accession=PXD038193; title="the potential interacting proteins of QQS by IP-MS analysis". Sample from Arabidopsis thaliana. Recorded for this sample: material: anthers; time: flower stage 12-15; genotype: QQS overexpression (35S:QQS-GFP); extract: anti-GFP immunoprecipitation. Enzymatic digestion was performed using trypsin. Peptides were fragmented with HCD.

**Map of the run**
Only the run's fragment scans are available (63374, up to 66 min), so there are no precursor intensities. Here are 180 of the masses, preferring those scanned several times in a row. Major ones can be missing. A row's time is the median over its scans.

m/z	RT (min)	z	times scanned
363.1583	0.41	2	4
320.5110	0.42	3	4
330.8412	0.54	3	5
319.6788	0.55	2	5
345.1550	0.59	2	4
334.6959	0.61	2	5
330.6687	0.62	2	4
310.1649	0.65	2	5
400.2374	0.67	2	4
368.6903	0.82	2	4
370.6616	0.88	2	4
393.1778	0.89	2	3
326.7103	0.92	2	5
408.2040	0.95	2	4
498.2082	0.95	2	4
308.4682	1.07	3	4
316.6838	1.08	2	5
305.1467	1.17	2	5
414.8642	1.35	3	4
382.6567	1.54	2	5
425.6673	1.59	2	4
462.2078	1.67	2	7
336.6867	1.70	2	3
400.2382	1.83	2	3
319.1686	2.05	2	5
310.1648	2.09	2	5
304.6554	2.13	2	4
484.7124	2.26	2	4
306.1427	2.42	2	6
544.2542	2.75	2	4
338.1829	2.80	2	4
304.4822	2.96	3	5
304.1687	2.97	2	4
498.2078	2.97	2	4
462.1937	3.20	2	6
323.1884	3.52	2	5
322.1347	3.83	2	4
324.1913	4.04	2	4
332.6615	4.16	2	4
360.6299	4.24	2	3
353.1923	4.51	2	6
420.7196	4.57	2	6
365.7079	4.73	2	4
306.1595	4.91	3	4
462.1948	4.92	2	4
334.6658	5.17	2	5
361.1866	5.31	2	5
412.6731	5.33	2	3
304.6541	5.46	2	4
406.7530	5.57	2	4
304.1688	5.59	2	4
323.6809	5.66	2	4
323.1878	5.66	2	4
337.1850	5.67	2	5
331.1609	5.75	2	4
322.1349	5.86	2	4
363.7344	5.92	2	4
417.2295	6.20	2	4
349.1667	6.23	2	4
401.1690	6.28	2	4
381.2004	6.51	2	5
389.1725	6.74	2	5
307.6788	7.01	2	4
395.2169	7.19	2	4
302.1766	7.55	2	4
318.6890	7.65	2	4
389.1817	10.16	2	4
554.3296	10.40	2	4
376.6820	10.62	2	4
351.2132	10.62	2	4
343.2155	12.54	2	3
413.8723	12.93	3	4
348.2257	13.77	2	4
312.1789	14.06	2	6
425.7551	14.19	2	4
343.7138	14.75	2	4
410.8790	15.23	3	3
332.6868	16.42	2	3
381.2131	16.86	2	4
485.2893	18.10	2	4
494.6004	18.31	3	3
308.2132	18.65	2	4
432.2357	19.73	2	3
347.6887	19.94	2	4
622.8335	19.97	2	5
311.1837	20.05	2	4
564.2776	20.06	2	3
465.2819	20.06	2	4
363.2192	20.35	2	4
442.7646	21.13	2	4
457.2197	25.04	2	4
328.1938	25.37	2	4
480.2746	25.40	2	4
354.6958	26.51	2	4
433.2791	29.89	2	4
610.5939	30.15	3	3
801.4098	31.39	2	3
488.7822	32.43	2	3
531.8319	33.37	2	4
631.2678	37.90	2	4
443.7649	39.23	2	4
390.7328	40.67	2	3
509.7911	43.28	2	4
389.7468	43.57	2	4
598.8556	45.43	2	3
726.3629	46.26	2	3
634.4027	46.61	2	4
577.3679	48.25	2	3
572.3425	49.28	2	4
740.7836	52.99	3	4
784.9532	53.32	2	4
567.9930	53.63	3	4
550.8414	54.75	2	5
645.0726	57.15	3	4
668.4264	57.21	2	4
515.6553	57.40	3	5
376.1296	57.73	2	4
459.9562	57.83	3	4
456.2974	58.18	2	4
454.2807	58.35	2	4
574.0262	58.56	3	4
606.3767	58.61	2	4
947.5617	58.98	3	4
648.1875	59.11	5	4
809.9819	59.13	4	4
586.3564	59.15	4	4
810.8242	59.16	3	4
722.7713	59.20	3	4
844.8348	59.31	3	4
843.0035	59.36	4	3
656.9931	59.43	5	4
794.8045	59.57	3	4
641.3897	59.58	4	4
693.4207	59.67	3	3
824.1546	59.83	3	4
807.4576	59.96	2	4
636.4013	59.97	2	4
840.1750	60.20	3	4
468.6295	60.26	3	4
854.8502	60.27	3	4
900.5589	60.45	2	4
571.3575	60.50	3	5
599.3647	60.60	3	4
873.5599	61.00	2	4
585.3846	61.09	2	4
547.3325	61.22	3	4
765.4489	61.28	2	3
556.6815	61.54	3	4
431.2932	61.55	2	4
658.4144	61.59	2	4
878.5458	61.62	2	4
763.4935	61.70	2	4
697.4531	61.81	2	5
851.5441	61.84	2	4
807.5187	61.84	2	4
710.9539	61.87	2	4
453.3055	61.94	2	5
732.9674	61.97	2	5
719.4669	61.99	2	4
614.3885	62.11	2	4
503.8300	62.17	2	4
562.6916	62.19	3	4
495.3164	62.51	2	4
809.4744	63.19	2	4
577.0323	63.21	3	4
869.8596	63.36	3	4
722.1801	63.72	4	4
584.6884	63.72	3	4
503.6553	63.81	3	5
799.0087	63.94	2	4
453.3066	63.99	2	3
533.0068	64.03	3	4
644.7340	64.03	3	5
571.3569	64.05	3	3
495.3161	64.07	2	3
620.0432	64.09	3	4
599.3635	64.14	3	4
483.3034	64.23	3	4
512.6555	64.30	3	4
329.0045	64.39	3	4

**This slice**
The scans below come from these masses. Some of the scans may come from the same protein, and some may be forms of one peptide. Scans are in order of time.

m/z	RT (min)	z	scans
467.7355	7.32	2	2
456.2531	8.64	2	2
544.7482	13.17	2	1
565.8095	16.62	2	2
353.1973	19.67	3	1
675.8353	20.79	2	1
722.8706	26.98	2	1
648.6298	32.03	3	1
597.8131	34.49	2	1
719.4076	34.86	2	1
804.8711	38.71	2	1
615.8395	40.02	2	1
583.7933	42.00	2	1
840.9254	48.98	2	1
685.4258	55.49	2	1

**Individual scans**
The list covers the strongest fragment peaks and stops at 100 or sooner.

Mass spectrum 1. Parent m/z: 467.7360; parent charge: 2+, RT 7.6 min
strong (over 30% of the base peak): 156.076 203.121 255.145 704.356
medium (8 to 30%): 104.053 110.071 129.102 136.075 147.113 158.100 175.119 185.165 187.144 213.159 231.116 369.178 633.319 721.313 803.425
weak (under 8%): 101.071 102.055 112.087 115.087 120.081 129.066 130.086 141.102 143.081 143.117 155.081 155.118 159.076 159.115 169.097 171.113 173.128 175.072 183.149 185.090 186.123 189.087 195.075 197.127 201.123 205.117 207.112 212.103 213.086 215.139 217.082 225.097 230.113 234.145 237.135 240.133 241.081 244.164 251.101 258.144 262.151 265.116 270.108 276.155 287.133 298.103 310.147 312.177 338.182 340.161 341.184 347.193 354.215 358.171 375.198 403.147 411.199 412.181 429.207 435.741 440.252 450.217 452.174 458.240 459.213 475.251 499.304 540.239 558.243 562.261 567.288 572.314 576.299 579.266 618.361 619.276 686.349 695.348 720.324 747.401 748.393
Peptide: MVAGTQAEK
Match probability: 99%
Ions assigned:
m/z 147.113: y1
m/z 276.155: y2
m/z 347.193: y3
m/z 475.251: y4
m/z 576.299: y5
m/z 633.319: y6
m/z 704.356: y7
m/z 803.425: y8
m/z 231.116: b2
m/z 129.102: y1-H2O
m/z 130.086: y1-NH3
m/z 258.144: y2-H2O
m/z 686.349: y7-H2O
m/z 203.121: a2
m/z 212.103: internal-AGT-H2O
m/z 230.113: internal-AGT
m/z 287.133: internal-GTQ
m/z 358.171: internal-AGTQ
m/z 101.071: imm(Q)
m/z 102.055: imm(E)
m/z 104.053: imm(M)

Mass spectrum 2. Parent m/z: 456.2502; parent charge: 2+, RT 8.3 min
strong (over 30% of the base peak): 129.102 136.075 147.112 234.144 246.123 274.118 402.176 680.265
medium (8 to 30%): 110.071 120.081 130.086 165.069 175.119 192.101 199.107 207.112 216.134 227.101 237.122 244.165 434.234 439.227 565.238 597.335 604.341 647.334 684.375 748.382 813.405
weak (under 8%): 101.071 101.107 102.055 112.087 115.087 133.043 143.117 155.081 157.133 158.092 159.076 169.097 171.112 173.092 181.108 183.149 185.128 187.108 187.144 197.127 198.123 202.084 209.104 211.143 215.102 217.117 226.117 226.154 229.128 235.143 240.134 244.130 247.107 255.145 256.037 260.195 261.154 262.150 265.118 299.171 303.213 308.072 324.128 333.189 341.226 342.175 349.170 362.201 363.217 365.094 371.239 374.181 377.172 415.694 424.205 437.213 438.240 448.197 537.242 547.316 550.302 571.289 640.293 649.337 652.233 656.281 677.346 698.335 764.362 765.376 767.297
Peptide: HADLITNK
Match probability: 90%
Ions assigned:
m/z 147.112: y1
m/z 261.154: y2
m/z 362.201: y3
m/z 209.104: b2
m/z 324.128: b3
m/z 437.213: b4
m/z 550.302: b5
m/z 765.376: b7
m/z 129.102: y1-H2O
m/z 130.086: y1-NH3
m/z 244.130: y2-NH3
m/z 181.108: a2
m/z 101.107: imm(K)
m/z 110.071: imm(H)

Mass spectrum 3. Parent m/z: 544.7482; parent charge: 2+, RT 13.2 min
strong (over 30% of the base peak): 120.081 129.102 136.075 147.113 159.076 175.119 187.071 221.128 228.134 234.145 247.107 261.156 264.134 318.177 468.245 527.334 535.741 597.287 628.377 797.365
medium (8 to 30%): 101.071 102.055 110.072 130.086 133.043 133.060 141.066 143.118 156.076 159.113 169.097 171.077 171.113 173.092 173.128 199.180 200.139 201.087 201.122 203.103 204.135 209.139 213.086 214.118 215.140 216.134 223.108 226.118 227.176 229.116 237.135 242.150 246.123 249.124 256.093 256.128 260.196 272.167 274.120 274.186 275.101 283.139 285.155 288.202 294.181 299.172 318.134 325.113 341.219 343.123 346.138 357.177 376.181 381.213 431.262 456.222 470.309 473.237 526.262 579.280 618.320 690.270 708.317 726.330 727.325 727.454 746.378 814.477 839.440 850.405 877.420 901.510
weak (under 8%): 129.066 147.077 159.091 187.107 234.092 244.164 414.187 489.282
Peptide: QYAEESFSK
Match probability: 99%
Ions assigned:
m/z 147.113: y1
m/z 234.145: y2
m/z 381.213: y3
m/z 468.245: y4
m/z 597.287: y5
m/z 726.330: y6
m/z 797.365: y7
m/z 129.102: y1-H2O
m/z 130.086: y1-NH3
m/z 216.134: y2-H2O
m/z 579.280: y5-H2O
m/z 708.317: y6-H2O
m/z 274.120: b2-H2O
m/z 275.101: b2-NH3
m/z 346.138: b3-NH3
m/z 690.270: b6-H2O
m/z 101.071: a1
m/z 264.134: a2
m/z 535.741: precursor-H2O^2
m/z 102.055: imm(E)
m/z 120.081: imm(F)
m/z 136.075: imm(Y)
Apparently also in the isolation window: GESSVTGPVVR (2+, m/z 544.29): y1 175.119, b2 187.071, y2 274.186, y4 470.309, y6 628.377, y8 814.477, y9 901.510

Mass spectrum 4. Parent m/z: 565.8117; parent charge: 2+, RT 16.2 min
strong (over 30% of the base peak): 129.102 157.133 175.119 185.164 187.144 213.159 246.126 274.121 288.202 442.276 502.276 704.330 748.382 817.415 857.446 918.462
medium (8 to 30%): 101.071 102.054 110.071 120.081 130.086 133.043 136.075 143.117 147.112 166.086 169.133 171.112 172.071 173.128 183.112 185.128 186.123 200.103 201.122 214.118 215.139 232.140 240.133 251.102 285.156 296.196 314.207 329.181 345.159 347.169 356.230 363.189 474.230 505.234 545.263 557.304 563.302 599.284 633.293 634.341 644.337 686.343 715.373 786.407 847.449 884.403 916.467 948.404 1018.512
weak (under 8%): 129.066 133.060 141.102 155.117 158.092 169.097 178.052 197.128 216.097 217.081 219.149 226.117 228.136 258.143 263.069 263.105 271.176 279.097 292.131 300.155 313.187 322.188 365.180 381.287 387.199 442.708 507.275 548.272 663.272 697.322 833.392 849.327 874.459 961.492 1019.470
Peptide: VLTIAQSQDR
Match probability: 99%
Ions assigned:
m/z 175.119: y1
m/z 505.234: y4
m/z 633.293: y5
m/z 704.330: y6
m/z 817.415: y7
m/z 918.462: y8
m/z 213.159: b2
m/z 314.207: b3
m/z 158.092: y1-NH3
m/z 507.275: y9-H2O^2
m/z 296.196: b3-H2O
m/z 185.164: a2
m/z 313.187: internal-IAQ
m/z 101.071: imm(Q)

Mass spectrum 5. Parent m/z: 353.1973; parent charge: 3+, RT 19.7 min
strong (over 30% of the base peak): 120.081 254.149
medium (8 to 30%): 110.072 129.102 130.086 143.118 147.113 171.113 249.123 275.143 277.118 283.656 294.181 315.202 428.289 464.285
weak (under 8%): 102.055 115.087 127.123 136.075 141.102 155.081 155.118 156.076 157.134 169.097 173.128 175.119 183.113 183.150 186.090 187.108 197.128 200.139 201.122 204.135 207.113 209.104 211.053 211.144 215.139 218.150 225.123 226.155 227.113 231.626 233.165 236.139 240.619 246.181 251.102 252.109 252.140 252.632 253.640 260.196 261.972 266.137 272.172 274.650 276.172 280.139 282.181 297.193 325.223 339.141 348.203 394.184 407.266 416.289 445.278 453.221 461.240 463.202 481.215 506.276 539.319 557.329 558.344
Peptide: AAHNSIGLFK
Match probability: 99%
Ions assigned:
m/z 147.113: y1
m/z 294.181: y2
m/z 407.266: y3
m/z 204.135: y3^2
m/z 464.285: y4
m/z 280.139: b3
m/z 394.184: b4
m/z 481.215: b5
m/z 129.102: y1-H2O
m/z 130.086: y1-NH3
m/z 276.172: y2-H2O
m/z 463.202: b5-H2O
m/z 115.087: a2
m/z 453.221: a5
m/z 339.141: internal-HNS
m/z 110.072: imm(H)
m/z 120.081: imm(F)

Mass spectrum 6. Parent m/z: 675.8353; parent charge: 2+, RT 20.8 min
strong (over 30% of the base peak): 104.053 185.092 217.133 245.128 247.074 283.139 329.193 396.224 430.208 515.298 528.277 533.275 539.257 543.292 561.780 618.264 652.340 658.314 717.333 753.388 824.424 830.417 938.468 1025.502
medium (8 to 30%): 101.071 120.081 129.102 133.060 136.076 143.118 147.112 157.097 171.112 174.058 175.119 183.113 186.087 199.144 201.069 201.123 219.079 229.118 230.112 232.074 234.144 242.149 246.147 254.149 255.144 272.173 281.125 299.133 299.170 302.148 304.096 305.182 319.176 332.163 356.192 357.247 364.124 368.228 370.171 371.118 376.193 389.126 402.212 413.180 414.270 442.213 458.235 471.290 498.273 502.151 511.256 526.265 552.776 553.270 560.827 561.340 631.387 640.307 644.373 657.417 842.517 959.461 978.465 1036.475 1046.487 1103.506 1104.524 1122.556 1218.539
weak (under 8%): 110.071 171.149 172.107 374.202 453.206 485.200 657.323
Peptide: LDPSNATLYSNR
Match probability: 99%
Ions assigned:
m/z 175.119: y1
m/z 376.193: y3
m/z 539.257: y4
m/z 652.340: y5
m/z 753.388: y6
m/z 824.424: y7
m/z 938.468: y8
m/z 1025.502: y9
m/z 1122.556: y10
m/z 561.780: y10^2
m/z 229.118: b2
m/z 552.776: y10-H2O^2
m/z 553.270: y10-NH3^2
m/z 201.123: a2
m/z 281.125: internal-PSN-H2O
m/z 299.133: internal-PSN
m/z 370.171: internal-PSNA
m/z 136.076: imm(Y)

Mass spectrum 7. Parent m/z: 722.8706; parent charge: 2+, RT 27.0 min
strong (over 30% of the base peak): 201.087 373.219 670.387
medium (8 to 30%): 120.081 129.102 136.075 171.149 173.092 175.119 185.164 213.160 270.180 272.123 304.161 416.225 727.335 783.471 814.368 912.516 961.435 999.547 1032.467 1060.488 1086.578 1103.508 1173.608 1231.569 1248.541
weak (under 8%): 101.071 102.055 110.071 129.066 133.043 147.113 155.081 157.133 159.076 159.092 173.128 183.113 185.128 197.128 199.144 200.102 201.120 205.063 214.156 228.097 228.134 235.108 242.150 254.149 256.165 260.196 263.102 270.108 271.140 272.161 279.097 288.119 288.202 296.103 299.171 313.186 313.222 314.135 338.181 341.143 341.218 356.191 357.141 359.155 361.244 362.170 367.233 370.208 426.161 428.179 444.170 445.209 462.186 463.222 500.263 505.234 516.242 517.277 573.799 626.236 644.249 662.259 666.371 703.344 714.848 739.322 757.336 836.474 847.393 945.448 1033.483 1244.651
Peptide: AEASSSEIPSIPTR
Match probability: 99%
Ions assigned:
m/z 175.119: y1
m/z 373.219: y3
m/z 670.387: y6
m/z 783.471: y7
m/z 912.516: y8
m/z 999.547: y9
m/z 1086.578: y10
m/z 1173.608: y11
m/z 1244.651: y12
m/z 201.087: b2
m/z 272.123: b3
m/z 359.155: b4
m/z 662.259: b7
m/z 356.191: y3-NH3
m/z 341.143: b4-H2O
m/z 428.179: b5-H2O
m/z 644.249: b7-H2O
m/z 757.336: b8-H2O
m/z 173.092: a2
m/z 159.076: internal-AS
m/z 270.108: internal-EAS-H2O
m/z 288.119: internal-EAS
m/z 102.055: imm(E)

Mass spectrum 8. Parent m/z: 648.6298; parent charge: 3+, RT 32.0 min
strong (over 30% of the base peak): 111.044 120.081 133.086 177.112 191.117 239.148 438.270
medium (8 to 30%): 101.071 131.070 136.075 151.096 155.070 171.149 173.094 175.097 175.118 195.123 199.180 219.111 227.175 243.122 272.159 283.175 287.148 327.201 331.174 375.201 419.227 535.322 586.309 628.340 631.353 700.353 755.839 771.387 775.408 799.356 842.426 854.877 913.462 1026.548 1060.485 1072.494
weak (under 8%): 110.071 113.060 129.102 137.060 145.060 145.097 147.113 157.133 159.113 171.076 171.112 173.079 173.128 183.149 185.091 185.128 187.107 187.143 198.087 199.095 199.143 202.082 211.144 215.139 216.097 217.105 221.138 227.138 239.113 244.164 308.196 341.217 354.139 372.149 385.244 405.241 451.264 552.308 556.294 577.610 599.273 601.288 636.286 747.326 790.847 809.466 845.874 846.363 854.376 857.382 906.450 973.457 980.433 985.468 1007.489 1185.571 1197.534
Peptide: AFQSPDTHSNC[Carbamidomethyl]FTYLR
Match probability: 99%
Ions assigned:
m/z 175.118: y1
m/z 451.264: y3
m/z 552.308: y4
m/z 973.457: y7
m/z 1060.485: y8
m/z 1197.534: y9
m/z 599.273: y9^2
m/z 755.839: y12^2
m/z 799.356: y13^2
m/z 219.111: b2
m/z 747.326: b7
m/z 790.847: y13-NH3^2
m/z 854.376: y14-H2O^2
m/z 854.877: y14-NH3^2
m/z 191.117: a2
m/z 101.071: imm(Q)
m/z 110.071: imm(H)
m/z 120.081: imm(F)
m/z 136.075: imm(Y)
Apparently also in the isolation window: TAVLAAANPAWGR (2+, m/z 649.35): b3 272.159, b4 385.244, y5 586.309, y6 700.353, y7 771.387, y8 842.426, y9 913.462, y10 1026.548

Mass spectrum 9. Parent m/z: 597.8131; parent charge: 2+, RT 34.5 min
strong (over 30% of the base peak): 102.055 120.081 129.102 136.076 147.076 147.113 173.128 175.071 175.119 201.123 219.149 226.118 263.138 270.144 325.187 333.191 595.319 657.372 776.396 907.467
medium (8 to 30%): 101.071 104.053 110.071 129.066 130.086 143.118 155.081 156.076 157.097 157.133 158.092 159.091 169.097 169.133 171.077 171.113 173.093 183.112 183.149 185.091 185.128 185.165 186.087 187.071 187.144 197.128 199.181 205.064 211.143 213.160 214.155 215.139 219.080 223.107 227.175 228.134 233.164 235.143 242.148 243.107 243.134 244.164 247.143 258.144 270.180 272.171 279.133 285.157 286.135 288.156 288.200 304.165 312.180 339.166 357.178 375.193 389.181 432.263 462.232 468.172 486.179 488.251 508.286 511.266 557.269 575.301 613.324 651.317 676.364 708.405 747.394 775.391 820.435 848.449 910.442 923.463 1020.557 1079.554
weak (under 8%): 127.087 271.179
Peptide: SSISYPQVWK
Match probability: 99%
Ions assigned:
m/z 147.113: y1
m/z 333.191: y2
m/z 432.263: y3
m/z 657.372: y5
m/z 820.435: y6
m/z 907.467: y7
m/z 1020.557: y8
m/z 175.071: b2
m/z 288.156: b3
m/z 129.102: y1-H2O
m/z 130.086: y1-NH3
m/z 270.144: b3-H2O
m/z 357.178: b4-H2O
m/z 147.076: a2
m/z 325.187: internal-PQV
m/z 389.181: internal-YPQ
m/z 488.251: internal-YPQV
m/z 511.266: internal-PQVW
m/z 101.071: imm(Q)
m/z 136.076: imm(Y)
m/z 159.091: imm(W)

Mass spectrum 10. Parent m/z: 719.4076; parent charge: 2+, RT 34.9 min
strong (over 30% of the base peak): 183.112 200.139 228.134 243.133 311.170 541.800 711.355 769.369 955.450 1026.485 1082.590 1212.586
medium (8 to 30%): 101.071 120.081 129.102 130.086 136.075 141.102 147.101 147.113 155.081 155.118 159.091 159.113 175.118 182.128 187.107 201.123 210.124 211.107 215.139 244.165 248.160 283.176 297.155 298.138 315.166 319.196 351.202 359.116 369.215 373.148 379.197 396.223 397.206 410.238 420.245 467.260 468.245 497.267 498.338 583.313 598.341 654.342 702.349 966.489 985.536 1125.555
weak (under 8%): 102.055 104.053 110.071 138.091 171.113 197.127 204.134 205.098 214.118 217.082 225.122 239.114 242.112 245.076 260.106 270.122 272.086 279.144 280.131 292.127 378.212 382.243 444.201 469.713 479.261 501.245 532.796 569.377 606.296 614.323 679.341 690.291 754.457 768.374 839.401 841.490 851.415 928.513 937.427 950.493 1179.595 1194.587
Peptide: ELLPGSSGQAPIIR
Match probability: 99%
Ions assigned:
m/z 175.118: y1
m/z 498.338: y4
m/z 569.377: y5
m/z 754.457: y7
m/z 841.490: y8
m/z 928.513: y9
m/z 985.536: y10
m/z 1082.590: y11
m/z 541.800: y11^2
m/z 598.341: y12^2
m/z 243.133: b2
m/z 369.215: y7-NH3^2
m/z 532.796: y11-H2O^2
m/z 225.122: b2-H2O
m/z 851.415: b9-H2O
m/z 102.055: a1
m/z 215.139: a2
m/z 101.071: imm(Q)
Apparently also in the isolation window: QVSVAWDAYTATK (2+, m/z 720.36): y1 147.113, b2 228.134, y2 248.160, b3 315.166, y3 319.196, y4 420.245, y6 654.342, y7 769.369, y8 955.450, y9 1026.485, y10 1125.555, y11 1212.586

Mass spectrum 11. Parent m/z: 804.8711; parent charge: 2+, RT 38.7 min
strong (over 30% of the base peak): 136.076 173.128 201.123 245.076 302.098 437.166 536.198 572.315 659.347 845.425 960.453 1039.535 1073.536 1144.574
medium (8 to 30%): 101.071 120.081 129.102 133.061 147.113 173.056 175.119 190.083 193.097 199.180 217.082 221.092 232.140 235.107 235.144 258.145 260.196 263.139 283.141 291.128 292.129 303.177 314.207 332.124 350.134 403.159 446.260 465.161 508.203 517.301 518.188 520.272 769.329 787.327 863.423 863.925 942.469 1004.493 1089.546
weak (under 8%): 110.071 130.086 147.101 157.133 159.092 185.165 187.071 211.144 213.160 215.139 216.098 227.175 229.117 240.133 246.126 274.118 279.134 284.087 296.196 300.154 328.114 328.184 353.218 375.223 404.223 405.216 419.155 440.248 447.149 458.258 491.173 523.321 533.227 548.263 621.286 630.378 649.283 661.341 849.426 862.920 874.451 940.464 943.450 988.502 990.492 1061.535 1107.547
Peptide: DEGYAIDWSPATAGR
Match probability: 99%
Ions assigned:
m/z 175.119: y1
m/z 232.140: y2
m/z 303.177: y3
m/z 404.223: y4
m/z 572.315: y6
m/z 659.347: y7
m/z 845.425: y8
m/z 960.453: y9
m/z 1073.536: y10
m/z 1144.574: y11
m/z 245.076: b2
m/z 302.098: b3
m/z 465.161: b4
m/z 536.198: b5
m/z 649.283: b6
m/z 284.087: b3-H2O
m/z 447.149: b4-H2O
m/z 518.188: b5-H2O
m/z 217.082: a2
m/z 437.166: a4
m/z 508.203: a5
m/z 621.286: a6
m/z 187.071: internal-EG
m/z 193.097: internal-GY-CO
m/z 201.123: internal-ID-CO
m/z 221.092: internal-GY
m/z 229.117: internal-ID
m/z 235.107: internal-YA
m/z 246.126: internal-WS-CO
m/z 274.118: internal-WS
m/z 292.129: internal-GYA
m/z 300.154: internal-AID
m/z 332.124: internal-EGY-H2O
m/z 350.134: internal-EGY
m/z 136.076: imm(Y)
m/z 159.092: imm(W)

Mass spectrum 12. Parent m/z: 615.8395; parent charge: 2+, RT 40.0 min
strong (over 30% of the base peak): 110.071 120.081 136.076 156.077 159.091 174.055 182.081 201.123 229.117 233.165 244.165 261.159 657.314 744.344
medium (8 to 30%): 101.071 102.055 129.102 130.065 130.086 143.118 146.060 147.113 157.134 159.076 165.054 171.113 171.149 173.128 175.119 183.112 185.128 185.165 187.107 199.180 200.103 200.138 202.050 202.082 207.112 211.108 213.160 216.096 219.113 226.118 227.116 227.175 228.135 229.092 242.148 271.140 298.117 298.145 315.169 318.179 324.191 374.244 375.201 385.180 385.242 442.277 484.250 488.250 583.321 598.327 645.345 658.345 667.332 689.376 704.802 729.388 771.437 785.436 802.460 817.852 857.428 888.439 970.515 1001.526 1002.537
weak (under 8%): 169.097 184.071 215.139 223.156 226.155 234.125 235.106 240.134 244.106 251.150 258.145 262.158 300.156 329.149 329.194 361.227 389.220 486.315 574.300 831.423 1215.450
Peptide: unassigned
Seems to contain ions of: LSNFITDIPGR (2+, m/z 616.83): y1 175.119, b2 201.123, b3 315.169, y3 329.194, y4 442.277, y7 771.437, b9 1001.526

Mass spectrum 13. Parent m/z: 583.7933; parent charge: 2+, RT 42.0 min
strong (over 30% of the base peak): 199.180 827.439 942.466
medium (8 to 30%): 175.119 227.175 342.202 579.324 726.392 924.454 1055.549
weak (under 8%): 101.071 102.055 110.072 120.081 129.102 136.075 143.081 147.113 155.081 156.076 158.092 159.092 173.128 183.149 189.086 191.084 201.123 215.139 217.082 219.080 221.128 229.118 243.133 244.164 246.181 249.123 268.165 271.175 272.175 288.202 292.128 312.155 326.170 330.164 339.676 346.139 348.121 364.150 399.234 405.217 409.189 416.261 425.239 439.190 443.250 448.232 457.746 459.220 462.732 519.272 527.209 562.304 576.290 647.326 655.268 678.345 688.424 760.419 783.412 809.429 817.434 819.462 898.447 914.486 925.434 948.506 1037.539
Peptide: SMEMSLLEVK
Match probability: 90%
Ions assigned:
m/z 147.113: y1
m/z 246.181: y2
m/z 688.424: y6
m/z 819.462: y7
m/z 948.506: y8
m/z 219.080: b2
m/z 348.121: b3
m/z 129.102: y1-H2O
m/z 191.084: a2
m/z 102.055: imm(E)

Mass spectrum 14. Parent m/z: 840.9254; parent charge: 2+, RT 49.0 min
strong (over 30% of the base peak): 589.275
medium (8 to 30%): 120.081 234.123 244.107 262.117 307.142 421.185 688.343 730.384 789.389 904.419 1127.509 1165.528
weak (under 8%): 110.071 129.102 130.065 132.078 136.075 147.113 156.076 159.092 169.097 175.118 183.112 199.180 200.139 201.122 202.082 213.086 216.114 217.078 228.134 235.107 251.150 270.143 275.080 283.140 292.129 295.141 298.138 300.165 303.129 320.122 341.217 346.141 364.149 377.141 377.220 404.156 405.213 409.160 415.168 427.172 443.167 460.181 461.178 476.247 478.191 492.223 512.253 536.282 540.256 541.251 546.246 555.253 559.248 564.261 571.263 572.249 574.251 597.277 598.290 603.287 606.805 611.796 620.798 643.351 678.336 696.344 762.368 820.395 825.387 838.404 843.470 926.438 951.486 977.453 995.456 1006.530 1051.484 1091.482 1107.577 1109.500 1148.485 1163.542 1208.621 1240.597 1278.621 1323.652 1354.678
Peptide: GWLDTTYLSPSGNLR at M+1
Match probability: 90%
Ions assigned:
m/z 175.118: y1
m/z 643.351: y6
m/z 730.384: y7
m/z 843.470: y8
m/z 1006.530: y9
m/z 1107.577: y10
m/z 1208.621: y11
m/z 1323.652: y12
m/z 244.107: b2
m/z 555.253: b5-H2O
m/z 216.114: a2
m/z 136.075: imm(Y)
m/z 159.092: imm(W)

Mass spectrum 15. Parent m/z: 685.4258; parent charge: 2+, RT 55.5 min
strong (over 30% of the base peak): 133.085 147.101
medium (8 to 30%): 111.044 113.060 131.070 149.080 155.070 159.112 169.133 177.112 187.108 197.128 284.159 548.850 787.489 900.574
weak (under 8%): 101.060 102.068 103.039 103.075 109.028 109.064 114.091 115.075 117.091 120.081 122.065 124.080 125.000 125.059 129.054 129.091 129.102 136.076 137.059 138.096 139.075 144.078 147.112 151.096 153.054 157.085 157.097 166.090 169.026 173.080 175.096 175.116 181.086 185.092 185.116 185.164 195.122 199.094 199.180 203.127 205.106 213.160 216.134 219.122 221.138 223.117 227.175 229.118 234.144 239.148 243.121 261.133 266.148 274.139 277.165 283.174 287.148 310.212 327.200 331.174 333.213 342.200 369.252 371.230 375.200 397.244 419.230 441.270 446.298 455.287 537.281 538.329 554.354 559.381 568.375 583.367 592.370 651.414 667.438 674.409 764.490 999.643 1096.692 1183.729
Peptide: SVSPVILDLLVSK
Match probability: 90%
Ions assigned:
m/z 147.112: y1
m/z 234.144: y2
m/z 333.213: y3
m/z 446.298: y4
m/z 559.381: y5
m/z 674.409: y6
m/z 787.489: y7
m/z 900.574: y8
m/z 999.643: y9
m/z 1096.692: y10
m/z 548.850: y10^2
m/z 1183.729: y11
m/z 592.370: y11^2
m/z 187.108: b2
m/z 274.139: b3
m/z 129.102: y1-H2O
m/z 216.134: y2-H2O
m/z 583.367: y11-H2O^2
m/z 159.112: a2
m/z 266.148: internal-VSP-H2O
m/z 284.159: internal-VSP
m/z 310.212: internal-PVI
m/z 342.200: internal-ILD
m/z 397.244: internal-SPVI
m/z 441.270: internal-VILD
m/z 455.287: internal-ILDL

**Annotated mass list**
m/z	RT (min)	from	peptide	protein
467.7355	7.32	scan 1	MVAGTQAEK	HTD1
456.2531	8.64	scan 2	HADLITNK	SCYL2B
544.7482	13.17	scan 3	QYAEESFSK	TPR3 (A0A178WLS7)
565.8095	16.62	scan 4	VLTIAQSQDR	SCYL2B
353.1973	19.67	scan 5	AAHNSIGLFK	HTD1
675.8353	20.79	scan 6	LDPSNATLYSNR	TPR3 (A0A178WLS7)
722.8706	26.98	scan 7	AEASSSEIPSIPTR	HTD1
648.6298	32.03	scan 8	AFQSPDTHSNC[Carbamidomethyl]FTYLR	TPR3 (A0A178WLS7)
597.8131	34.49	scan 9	SSISYPQVWK	TPR3 (A0A178WLS7)
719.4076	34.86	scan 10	ELLPGSSGQAPIIR	POLD1
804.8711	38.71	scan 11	DEGYAIDWSPATAGR	HTD1
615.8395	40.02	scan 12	not assigned	-
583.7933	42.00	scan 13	SMEMSLLEVK	SCYL2B (or a close relative)
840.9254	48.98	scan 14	GWLDTTYLSPSGNLR at M+1	-
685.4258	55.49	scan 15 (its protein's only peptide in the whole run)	SVSPVILDLLVSK	CML49 (rests on one peptide)

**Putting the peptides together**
- Scans 1, 5, 7 and 11: 4 peptides of Protein HEAT STRESS TOLERANT DWD 1 (HTD1, Q9ZUN8). These scans cover residues 17-30, 87-105 and 224-238 of its 469 residues.
- Scans 2, 4 and 13: 3 peptides of SCY1-like protein 2 B (SCYL2B, Q9C9H8). These scans cover residues 163-172, 410-419 and 448-455 of its 909 residues. 1 of the peptides could also come from a close relative.
- Scans 3, 6, 8 and 9: 4 peptides of TPR3 (At1g04190, A0A178WLS7). These scans cover residues 44-55, 220-244 and 253-262 of its 328 residues.